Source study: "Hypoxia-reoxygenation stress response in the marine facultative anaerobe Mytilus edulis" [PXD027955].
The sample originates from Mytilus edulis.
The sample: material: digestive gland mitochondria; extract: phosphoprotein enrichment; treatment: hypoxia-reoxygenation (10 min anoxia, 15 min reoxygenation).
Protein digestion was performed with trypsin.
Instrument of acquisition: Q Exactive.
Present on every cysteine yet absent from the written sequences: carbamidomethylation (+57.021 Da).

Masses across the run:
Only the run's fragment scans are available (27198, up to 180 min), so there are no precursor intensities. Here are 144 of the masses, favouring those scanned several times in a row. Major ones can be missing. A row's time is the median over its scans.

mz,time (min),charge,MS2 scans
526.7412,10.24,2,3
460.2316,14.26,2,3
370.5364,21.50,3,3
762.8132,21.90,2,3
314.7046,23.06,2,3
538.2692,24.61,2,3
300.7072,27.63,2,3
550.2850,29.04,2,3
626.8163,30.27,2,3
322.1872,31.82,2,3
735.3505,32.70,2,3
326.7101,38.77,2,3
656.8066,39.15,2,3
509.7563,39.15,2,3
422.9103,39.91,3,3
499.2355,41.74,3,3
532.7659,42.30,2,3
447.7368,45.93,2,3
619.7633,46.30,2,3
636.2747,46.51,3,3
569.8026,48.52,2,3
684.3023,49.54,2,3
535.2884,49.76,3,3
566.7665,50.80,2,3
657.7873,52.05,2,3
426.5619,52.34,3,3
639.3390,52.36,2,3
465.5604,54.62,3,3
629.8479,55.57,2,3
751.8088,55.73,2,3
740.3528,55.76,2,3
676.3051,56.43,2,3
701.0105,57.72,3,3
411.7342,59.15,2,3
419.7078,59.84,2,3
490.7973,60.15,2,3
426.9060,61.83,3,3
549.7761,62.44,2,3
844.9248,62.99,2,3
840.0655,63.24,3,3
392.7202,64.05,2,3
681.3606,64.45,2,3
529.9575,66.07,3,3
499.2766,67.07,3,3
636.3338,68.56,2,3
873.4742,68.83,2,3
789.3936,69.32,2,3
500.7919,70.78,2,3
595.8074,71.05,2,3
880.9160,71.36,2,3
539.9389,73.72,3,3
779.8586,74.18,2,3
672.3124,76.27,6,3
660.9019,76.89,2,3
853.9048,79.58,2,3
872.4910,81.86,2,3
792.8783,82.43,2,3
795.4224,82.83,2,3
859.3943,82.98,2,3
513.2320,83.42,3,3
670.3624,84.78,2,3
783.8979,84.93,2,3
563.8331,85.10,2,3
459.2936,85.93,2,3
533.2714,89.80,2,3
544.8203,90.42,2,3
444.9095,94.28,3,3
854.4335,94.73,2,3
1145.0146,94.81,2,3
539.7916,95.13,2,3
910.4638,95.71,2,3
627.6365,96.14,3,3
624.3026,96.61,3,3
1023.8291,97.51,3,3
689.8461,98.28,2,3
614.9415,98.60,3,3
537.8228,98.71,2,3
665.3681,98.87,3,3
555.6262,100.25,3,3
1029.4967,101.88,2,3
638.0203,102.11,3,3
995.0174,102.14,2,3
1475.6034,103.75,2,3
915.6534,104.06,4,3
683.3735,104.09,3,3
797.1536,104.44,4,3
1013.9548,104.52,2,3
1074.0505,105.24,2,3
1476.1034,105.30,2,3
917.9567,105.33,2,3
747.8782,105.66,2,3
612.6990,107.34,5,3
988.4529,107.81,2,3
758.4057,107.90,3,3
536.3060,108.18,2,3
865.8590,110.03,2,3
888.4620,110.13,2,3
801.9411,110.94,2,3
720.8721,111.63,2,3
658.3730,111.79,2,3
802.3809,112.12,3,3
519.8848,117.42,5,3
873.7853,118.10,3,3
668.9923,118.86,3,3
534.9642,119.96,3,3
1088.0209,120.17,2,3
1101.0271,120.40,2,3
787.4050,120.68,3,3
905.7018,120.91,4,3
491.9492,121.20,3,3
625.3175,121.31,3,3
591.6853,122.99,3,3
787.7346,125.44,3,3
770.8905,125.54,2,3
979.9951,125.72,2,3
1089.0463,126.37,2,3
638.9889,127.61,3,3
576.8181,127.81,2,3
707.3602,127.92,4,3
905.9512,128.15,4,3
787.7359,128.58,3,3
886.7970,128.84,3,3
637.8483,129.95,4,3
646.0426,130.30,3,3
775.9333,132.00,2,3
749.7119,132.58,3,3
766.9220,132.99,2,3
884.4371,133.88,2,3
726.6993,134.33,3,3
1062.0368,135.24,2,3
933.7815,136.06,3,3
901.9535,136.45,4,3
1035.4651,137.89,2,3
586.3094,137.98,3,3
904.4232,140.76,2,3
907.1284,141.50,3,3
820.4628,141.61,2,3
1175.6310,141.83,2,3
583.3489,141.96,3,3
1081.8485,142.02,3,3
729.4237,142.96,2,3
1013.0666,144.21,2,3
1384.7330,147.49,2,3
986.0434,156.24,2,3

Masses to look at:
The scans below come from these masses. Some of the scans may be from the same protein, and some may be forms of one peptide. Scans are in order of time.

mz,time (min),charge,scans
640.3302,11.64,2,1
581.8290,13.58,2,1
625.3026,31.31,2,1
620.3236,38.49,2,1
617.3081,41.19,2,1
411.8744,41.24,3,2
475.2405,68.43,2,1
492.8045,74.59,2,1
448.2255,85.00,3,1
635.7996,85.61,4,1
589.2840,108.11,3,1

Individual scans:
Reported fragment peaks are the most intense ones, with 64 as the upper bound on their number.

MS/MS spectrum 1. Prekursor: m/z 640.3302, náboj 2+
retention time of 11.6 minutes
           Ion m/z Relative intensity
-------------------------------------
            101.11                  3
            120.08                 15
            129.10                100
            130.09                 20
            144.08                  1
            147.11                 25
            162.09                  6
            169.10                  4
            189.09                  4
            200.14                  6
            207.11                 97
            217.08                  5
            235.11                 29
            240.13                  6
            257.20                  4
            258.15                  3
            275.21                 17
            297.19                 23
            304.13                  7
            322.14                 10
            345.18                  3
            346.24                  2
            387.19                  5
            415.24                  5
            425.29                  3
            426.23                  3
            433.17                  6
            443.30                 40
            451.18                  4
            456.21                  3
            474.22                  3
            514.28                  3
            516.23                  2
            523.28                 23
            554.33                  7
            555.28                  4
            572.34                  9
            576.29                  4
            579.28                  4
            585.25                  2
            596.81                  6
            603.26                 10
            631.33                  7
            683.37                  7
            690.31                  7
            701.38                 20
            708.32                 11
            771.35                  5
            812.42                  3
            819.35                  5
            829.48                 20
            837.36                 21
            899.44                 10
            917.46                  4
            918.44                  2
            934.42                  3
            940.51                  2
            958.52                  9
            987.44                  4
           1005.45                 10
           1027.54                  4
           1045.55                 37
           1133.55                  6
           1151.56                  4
Match: SFSEKEEPAKK [firm, 99%]
Protein: Ribosomal protein L19 (MEDL_64797, A0A8S3V9Q3)
Peaks accounted for:
y1 147.11
y2 275.21
y3 346.24
y4 443.30
y5 572.34
y6 701.38
y7 829.48
y7^2+ 415.24
y8 958.52
y9 1045.55
y9^2+ 523.28
y10^2+ 596.81
b2 235.11
b3 322.14
b4 451.18
b5 579.28
b6 708.32
b7 837.36
b8 934.42
b9 1005.45
b10 1133.55
y1-18 129.10
y1-17 130.09
y2-18 257.20
y4-18 425.29
y5-18 554.33
y6-18 683.37
y8-18 940.51
y9-18 1027.54
y9-18^2+ 514.28
b3-18 304.13
b4-18 433.17
b6-18 690.31
b7-18 819.35
b9-18 987.44
a2 207.11
prec-18^2+ 631.33
int. PA 169.10
int. SE-28 189.09
int. AK 200.14
int. SE 217.08
int. EK-18 240.13
int. EK 258.15
int. PAK 297.19
int. SEK 345.18
int. EKE 387.19
int. EPAK 426.23
int. SEKE 474.22
int. EKEE 516.23
K immonium 101.11
F immonium 120.08

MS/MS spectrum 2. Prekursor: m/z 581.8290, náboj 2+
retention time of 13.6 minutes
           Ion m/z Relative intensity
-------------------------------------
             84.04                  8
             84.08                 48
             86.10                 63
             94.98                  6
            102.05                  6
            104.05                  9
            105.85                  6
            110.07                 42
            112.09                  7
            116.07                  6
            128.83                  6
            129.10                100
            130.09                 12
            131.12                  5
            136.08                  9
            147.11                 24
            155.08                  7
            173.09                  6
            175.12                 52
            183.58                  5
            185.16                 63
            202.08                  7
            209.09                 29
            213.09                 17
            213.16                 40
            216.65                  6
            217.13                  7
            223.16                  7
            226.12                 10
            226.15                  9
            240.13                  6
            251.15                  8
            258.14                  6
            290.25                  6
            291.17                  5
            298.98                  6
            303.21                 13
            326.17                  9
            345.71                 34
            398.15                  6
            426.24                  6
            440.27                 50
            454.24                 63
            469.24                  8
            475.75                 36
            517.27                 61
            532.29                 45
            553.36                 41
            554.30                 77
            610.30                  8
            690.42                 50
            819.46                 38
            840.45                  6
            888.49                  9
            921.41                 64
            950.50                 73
Match: VLMEHIHKR [firm, 99%]
Protein: Ribosomal protein L19 (MEDL_64797, A0A8S3V9Q3)
Peaks accounted for:
y1 175.12
y2 303.21
y3 440.27
y4 553.36
y5 690.42
y5^2+ 345.71
y6 819.46
y7 950.50
y7^2+ 475.75
y8^2+ 532.29
b2 213.16
b5 610.30
a2 185.16
int. HI 251.15
int. MEH 398.15
E-18 immonium 84.04
K-17 immonium 84.08
L/I immonium 86.10
E immonium 102.05
M immonium 104.05
H immonium 110.07
R-17 immonium 112.09

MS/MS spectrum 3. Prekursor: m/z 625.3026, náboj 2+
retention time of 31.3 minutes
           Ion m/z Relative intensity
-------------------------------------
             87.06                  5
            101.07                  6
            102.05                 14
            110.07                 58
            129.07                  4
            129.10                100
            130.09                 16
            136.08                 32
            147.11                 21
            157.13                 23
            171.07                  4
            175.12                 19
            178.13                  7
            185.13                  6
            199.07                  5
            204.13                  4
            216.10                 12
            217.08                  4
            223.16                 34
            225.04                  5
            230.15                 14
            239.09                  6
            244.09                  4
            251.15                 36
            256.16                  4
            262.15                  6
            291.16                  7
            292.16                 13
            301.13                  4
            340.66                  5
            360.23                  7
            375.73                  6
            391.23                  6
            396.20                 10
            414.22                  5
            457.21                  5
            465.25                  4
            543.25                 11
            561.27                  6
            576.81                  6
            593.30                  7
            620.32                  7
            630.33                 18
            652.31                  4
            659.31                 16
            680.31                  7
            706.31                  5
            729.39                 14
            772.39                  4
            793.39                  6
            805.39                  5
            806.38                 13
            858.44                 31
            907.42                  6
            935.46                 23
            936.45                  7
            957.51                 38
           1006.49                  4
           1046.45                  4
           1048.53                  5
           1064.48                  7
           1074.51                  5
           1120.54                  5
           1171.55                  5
Match: HLYHELYM[+15.9949]K [good, 95%]
Protein: Ribosomal protein L19 (MEDL_64797, A0A8S3V9Q3)
Peaks accounted for:
y1 147.11
y3 457.21
b2 251.15
b3 414.22
b5 680.31
b5^2+ 340.66
b6 793.39
y1-18 129.10
y1-17 130.09
y2-64 230.15
y6-64 772.39
y7-64 935.46
b3-18 396.20
b8-18^2+ 543.25
a2 223.16
prec-64^2+ 593.30
E immonium 102.05
H immonium 110.07
Y immonium 136.08

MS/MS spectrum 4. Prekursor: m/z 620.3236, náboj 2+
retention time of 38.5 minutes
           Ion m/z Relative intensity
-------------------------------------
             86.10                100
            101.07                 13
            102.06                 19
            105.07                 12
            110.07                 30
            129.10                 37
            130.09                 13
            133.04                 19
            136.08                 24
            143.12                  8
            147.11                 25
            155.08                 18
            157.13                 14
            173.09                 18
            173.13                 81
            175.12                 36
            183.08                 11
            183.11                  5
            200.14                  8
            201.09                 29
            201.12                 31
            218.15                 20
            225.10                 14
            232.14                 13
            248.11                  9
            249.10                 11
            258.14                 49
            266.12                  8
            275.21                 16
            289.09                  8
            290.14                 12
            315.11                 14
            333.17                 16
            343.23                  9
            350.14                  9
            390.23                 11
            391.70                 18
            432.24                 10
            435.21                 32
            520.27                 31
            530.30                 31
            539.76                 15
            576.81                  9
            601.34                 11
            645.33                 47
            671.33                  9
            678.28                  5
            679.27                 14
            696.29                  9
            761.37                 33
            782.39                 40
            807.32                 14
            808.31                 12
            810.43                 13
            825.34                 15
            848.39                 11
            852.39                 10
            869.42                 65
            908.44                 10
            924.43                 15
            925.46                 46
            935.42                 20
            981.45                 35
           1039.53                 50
Match: SLGLSHDQNLR [firm, 99%]
Protein: EIF3M (MEDL_783, A0A8S3PUC6)
Peaks accounted for:
y1 175.12
y4 530.30
y5 645.33
y6 782.39
y6^2+ 391.70
y7 869.42
y7^2+ 435.21
y9 1039.53
y9^2+ 520.27
y10^2+ 576.81
b2 201.12
b3 258.14
y7-17 852.39
b2-18 183.11
b9-17 935.42
a2 173.13
int. SH 225.10
L/I immonium 86.10
Q immonium 101.07
H immonium 110.07

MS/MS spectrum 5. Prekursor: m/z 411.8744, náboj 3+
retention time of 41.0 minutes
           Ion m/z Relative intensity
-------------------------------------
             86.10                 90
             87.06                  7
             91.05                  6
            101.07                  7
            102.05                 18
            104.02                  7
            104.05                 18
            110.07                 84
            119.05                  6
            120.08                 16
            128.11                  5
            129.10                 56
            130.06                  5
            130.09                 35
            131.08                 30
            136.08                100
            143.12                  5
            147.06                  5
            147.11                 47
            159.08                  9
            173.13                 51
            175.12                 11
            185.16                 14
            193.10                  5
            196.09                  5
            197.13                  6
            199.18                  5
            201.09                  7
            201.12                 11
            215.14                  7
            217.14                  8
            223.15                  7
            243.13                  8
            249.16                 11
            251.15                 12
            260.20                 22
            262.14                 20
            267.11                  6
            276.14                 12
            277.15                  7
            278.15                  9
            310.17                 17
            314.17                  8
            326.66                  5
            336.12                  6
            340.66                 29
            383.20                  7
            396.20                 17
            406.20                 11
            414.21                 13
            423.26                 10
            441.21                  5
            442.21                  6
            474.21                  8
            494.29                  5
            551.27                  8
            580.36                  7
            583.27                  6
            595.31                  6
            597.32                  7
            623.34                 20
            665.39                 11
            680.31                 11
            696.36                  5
Relative to scan 3, the neutral mass is about 15.99 Da lighter. Shared peaks include scan 3's b2, b3, b5, b5^2+ and y1. Moved by the same mass: that scan's y3 to 441.21.
Match: HLYHELYMK [firm, 99%]
Protein: Ribosomal protein L19 (MEDL_64797, A0A8S3V9Q3)
Peaks accounted for:
y1 147.11
y2 278.15
y3 441.21
b2 251.15
b3 414.21
b4 551.27
b4^2+ 276.14
b5 680.31
b5^2+ 340.66
y1-18 129.10
y1-17 130.09
b3-18 396.20
a2 223.15
prec-17^3+ 406.20
int. EL-28 215.14
int. EL 243.13
int. LY-28 249.16
int. LY 277.15
L/I immonium 86.10
E immonium 102.05
M immonium 104.05
H immonium 110.07
Y immonium 136.08

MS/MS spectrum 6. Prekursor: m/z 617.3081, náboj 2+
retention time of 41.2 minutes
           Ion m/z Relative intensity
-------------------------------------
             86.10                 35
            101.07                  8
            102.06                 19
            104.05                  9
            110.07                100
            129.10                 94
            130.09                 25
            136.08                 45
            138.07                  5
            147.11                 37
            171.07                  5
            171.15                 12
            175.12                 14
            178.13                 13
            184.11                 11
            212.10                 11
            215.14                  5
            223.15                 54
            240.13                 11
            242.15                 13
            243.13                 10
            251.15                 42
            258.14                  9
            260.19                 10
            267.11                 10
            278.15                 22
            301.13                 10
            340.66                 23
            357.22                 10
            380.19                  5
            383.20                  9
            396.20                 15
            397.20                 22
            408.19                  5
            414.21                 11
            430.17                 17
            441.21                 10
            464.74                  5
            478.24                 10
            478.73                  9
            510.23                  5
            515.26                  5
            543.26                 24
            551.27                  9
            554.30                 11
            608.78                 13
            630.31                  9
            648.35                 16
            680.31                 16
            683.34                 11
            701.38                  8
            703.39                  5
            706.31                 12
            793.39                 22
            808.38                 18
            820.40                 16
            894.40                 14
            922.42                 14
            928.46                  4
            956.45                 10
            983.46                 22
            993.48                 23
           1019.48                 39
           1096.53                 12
Same neutral mass as scan 5, in a different charge state and at about the same time. Recurring here: scan 5's b2, b3, b4, b5, b5^2+, y1, y2 and y3.
Match: HLYHELYMK [firm, 99%]
Protein: Ribosomal protein L19 (MEDL_64797, A0A8S3V9Q3)
Peaks accounted for:
y1 147.11
y2 278.15
y3 441.21
y4 554.30
y5 683.34
y6 820.40
y7 983.46
y8 1096.53
b2 251.15
b3 414.21
b4 551.27
b5 680.31
b5^2+ 340.66
b6 793.39
b6^2+ 397.20
b7 956.45
b7^2+ 478.73
y1-18 129.10
y1-17 130.09
b3-18 396.20
a2 223.15
a7 928.46
int. EL-28 215.14
int. EL 243.13
int. HE 267.11
int. YH 301.13
int. HEL 380.19
int. YHE 430.17
int. LYHE 543.26
L/I immonium 86.10
E immonium 102.06
M immonium 104.05
H immonium 110.07
Y immonium 136.08
Probably co-isolated: QSPNCGLTAMR (2+, m/z 617.79): y1 175.12, y4 478.24, y7 808.38, y8 922.42, y9 1019.48

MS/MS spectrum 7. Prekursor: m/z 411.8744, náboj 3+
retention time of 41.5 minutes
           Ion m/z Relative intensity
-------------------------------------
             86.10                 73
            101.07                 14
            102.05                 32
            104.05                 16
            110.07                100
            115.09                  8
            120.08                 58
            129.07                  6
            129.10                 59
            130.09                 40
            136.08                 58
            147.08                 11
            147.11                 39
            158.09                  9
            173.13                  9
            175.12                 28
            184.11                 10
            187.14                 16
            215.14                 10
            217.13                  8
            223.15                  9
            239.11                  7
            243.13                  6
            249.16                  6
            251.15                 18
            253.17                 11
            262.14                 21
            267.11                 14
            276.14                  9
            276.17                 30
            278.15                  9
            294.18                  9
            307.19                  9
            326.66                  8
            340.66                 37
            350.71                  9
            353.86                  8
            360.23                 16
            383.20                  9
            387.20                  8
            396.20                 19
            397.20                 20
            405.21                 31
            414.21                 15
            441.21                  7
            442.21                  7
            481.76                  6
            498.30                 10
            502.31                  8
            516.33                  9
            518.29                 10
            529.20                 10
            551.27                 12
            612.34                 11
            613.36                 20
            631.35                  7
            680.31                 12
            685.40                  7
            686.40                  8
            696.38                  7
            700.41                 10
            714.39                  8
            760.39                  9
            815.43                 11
Same precursor as scan 5. Shared peaks include that scan's b3, b4, b4^2+, b5, b5^2+, y1, y2 and y3.
Match: HLYHELYMK [firm, 99%]
Protein: Ribosomal protein L19 (MEDL_64797, A0A8S3V9Q3)
Peaks accounted for:
y1 147.11
y2 278.15
y3 441.21
b2 251.15
b3 414.21
b4 551.27
b4^2+ 276.14
b5 680.31
b5^2+ 340.66
b6^2+ 397.20
y1-18 129.10
y1-17 130.09
b3-18 396.20
a2 223.15
int. EL-28 215.14
int. HE-28 239.11
int. EL 243.13
int. HE 267.11
L/I immonium 86.10
E immonium 102.05
M immonium 104.05
H immonium 110.07
Y immonium 136.08

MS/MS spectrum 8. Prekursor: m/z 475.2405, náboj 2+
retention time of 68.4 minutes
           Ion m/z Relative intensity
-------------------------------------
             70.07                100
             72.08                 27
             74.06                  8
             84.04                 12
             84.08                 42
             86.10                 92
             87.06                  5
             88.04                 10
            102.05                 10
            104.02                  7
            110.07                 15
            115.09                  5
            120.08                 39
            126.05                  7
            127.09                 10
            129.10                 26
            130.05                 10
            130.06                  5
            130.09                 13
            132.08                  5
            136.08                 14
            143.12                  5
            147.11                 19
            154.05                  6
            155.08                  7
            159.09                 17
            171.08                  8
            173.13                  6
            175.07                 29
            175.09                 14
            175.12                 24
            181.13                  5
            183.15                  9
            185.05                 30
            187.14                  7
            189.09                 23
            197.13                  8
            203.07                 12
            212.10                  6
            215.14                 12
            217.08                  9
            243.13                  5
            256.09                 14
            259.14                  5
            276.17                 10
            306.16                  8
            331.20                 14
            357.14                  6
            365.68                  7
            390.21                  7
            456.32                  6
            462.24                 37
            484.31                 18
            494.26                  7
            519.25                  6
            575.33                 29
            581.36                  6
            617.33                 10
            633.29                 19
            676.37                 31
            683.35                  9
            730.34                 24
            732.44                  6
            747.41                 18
Match: DSATLWTR [firm, 99%]
Protein: TRPM2 (MEDL_43346, A0A8S3TJJ3)
Peaks accounted for:
y1 175.12
y2 276.17
y3 462.24
y4 575.33
y5 676.37
y6 747.41
b2 203.07
y2-17 259.14
b2-18 185.05
b3-18 256.09
b4-18 357.14
a1 88.04
a2 175.07
T immonium 74.06
L/I immonium 86.10
W immonium 159.09
Probably co-isolated: KIEIPLPNEQSR (3+, m/z 475.27): y3 390.21, b4 484.31, y4 519.25, b5 581.36, y5 633.29, y6 730.34

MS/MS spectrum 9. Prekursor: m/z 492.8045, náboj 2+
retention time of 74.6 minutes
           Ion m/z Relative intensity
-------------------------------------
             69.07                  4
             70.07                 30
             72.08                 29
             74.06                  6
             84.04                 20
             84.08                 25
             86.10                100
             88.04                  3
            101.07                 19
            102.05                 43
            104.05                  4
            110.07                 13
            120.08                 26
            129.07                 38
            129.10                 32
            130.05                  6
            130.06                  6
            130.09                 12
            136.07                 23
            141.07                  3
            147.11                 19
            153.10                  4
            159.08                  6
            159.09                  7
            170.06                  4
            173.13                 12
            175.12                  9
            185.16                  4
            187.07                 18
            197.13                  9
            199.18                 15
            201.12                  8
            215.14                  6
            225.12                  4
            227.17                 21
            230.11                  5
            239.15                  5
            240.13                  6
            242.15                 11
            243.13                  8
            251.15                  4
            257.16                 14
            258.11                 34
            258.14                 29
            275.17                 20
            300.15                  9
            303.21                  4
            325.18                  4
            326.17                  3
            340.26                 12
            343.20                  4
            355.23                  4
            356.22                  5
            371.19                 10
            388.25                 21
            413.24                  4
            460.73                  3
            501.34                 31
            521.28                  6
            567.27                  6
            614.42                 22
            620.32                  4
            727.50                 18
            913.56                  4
Match: AGELILIQK [good, 90%]
Protein: Protein FAM114A2 (MEDL_60450, A0A8S3V165)
Peaks accounted for:
y1 147.11
y2 275.17
y3 388.25
y4 501.34
y5 614.42
y6 727.50
y8 913.56
b2 129.07
b3 258.11
b4 371.19
y1-18 129.10
y1-17 130.09
y2-18 257.16
y2-17 258.14
a2 101.07
a3 230.11
a4 343.20
int. GE-28 159.08
int. GE 187.07
int. LI-28 199.18
int. EL-28 215.14
int. EL-18 225.12
int. LI 227.17
int. IQ 242.15
int. EL 243.13
int. GEL 300.15
int. LIL 340.26
int. LIQ 355.23
int. ELI 356.22
int. GELI 413.24
E-18 immonium 84.04
K-17 immonium 84.08
L/I immonium 86.10
E immonium 102.05

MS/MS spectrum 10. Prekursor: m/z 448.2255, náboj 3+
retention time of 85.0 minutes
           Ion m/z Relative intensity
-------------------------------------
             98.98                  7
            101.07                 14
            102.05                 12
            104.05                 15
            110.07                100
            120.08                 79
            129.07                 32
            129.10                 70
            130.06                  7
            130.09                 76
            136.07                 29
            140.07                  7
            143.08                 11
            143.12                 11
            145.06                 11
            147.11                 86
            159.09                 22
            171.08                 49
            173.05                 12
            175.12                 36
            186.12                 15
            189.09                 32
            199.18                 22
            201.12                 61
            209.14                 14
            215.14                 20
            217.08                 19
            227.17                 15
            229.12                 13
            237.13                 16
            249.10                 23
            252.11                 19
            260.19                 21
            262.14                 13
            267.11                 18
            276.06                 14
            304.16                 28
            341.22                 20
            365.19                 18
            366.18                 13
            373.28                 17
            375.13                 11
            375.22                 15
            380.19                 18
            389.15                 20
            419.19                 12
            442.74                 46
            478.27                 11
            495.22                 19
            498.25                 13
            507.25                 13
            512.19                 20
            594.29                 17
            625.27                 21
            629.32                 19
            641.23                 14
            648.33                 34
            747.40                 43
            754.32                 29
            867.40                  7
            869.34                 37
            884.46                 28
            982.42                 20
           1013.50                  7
Match: TDIEHVCDLIK [firm, 99%]
Protein: TRPM2 (MEDL_43346, A0A8S3TJJ3)
Peaks accounted for:
y1 147.11
y2 260.19
y3 373.28
y5 648.33
y6 747.40
y7 884.46
y7^2+ 442.74
y8 1013.50
y8^2+ 507.25
b2 217.08
y1-18 129.10
y1-17 130.09
y8-18^2+ 498.25
a2 189.09
int. EHV 366.18
int. VCD 375.13
int. IEH 380.19
int. CDL 389.15
int. DIEH 495.22
int. HVCD 512.19
E immonium 102.05
H immonium 110.07

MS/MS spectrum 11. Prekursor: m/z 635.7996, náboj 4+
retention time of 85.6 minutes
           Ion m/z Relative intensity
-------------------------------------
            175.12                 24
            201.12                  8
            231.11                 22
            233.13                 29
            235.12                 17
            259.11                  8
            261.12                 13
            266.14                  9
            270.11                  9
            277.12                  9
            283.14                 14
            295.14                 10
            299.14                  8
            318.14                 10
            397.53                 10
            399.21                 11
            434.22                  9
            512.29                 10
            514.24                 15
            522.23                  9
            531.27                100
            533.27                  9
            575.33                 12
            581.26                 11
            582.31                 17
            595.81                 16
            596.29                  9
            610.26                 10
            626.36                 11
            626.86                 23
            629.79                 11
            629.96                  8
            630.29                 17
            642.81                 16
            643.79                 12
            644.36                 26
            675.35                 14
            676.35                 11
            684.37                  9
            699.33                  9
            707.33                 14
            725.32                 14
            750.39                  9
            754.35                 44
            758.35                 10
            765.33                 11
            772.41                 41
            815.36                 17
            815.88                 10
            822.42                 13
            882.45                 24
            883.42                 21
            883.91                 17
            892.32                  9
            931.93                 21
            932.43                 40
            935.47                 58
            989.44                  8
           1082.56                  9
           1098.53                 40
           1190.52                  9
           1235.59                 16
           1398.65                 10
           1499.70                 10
Match: VGPYFNPHETYHYYQLPVCR [firm, 99%]
Protein: Transmembrane 9 superfamily member (MEDL_6781, A0A8S3QA49)
Peaks accounted for:
y1 175.12
y3 434.22
y4 531.27
y4^2+ 266.14
y5 644.36
y6 772.41
y7 935.47
y8 1098.53
y9 1235.59
y10 1398.65
y11 1499.70
y14^2+ 931.93
y4-17 514.24
b7-17 758.35
int. GPY 318.14
int. PYFN 522.23
int. PHETYH 765.33
y14^2+ iso1 932.43

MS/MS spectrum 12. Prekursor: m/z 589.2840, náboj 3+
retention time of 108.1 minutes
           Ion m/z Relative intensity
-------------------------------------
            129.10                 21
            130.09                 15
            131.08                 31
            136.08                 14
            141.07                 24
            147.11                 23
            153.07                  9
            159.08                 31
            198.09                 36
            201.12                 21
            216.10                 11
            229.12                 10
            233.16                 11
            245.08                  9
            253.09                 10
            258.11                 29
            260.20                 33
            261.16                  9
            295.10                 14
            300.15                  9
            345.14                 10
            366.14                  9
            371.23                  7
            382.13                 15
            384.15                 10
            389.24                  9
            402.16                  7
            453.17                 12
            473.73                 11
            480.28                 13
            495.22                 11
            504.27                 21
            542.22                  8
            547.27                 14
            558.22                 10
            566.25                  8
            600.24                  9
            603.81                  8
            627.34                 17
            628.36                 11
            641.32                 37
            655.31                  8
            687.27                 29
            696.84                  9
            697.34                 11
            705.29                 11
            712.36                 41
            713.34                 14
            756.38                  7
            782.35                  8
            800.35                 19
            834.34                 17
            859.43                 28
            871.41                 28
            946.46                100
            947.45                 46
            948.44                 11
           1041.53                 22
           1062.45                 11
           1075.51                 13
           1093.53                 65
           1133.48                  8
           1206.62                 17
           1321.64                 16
Match: GTGSAADLFSFAHDEIK [firm, 99%]
Protein: TRPM2 (MEDL_43346, A0A8S3TJJ3)
Peaks accounted for:
y1 147.11
y2 260.20
y3 389.24
y4 504.27
y5 641.32
y6 712.36
y7 859.43
y8 946.46
y8^2+ 473.73
y9 1093.53
y9^2+ 547.27
y10 1206.62
y10^2+ 603.81
y11 1321.64
y12^2+ 696.84
b2 159.08
b3 216.10
y1-18 129.10
y1-17 130.09
y3-18 371.23
y9-18 1075.51
b2-18 141.07
b3-18 198.09
b7-18 542.22
b8-18 655.31
a2 131.08
int. DL-28 201.12
int. DL 229.12
int. LF-28 233.16
int. DE 245.08
int. HD 253.09
int. AAD 258.11
int. LF 261.16
int. ADL 300.15
int. SAAD 345.14
int. HDE 382.13
int. AHDE 453.17
int. HDEI 495.22
y12^2+ iso1 697.34

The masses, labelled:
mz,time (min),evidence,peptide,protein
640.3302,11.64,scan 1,SFSEKEEPAKK,Ribosomal protein L19 (A0A8S3V9Q3)
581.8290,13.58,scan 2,VLMEHIHKR,Ribosomal protein L19 (A0A8S3V9Q3)
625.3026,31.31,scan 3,HLYHELYM[+15.9949]K,Ribosomal protein L19 (A0A8S3V9Q3)
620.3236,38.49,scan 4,SLGLSHDQNLR,EIF3M (A0A8S3PUC6)
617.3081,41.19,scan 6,HLYHELYMK,Ribosomal protein L19 (A0A8S3V9Q3)
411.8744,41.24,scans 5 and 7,HLYHELYMK,Ribosomal protein L19 (A0A8S3V9Q3)
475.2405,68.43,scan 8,DSATLWTR,TRPM2 (A0A8S3TJJ3)
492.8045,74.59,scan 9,AGELILIQK,Protein FAM114A2 (A0A8S3V165)
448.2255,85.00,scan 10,TDIEHVCDLIK,TRPM2 (A0A8S3TJJ3)
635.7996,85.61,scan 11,VGPYFNPHETYHYYQLPVCR,Transmembrane 9 superfamily member (A0A8S3QA49)
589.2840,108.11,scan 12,GTGSAADLFSFAHDEIK,TRPM2 (A0A8S3TJJ3)

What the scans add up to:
- Scans 1, 2, 3, 5, 6 and 7: 3 peptides of Ribosomal protein L19 (MEDL_64797, A0A8S3V9Q3). These scans cover residues 118-126, 137-145 and 187-197 of its 197 residues.
- Scans 8, 10 and 12: 3 peptides of TRPM2 (MEDL_43346, A0A8S3TJJ3). These scans cover residues 284-294, 304-320 and 1019-1026 of its 1274 residues.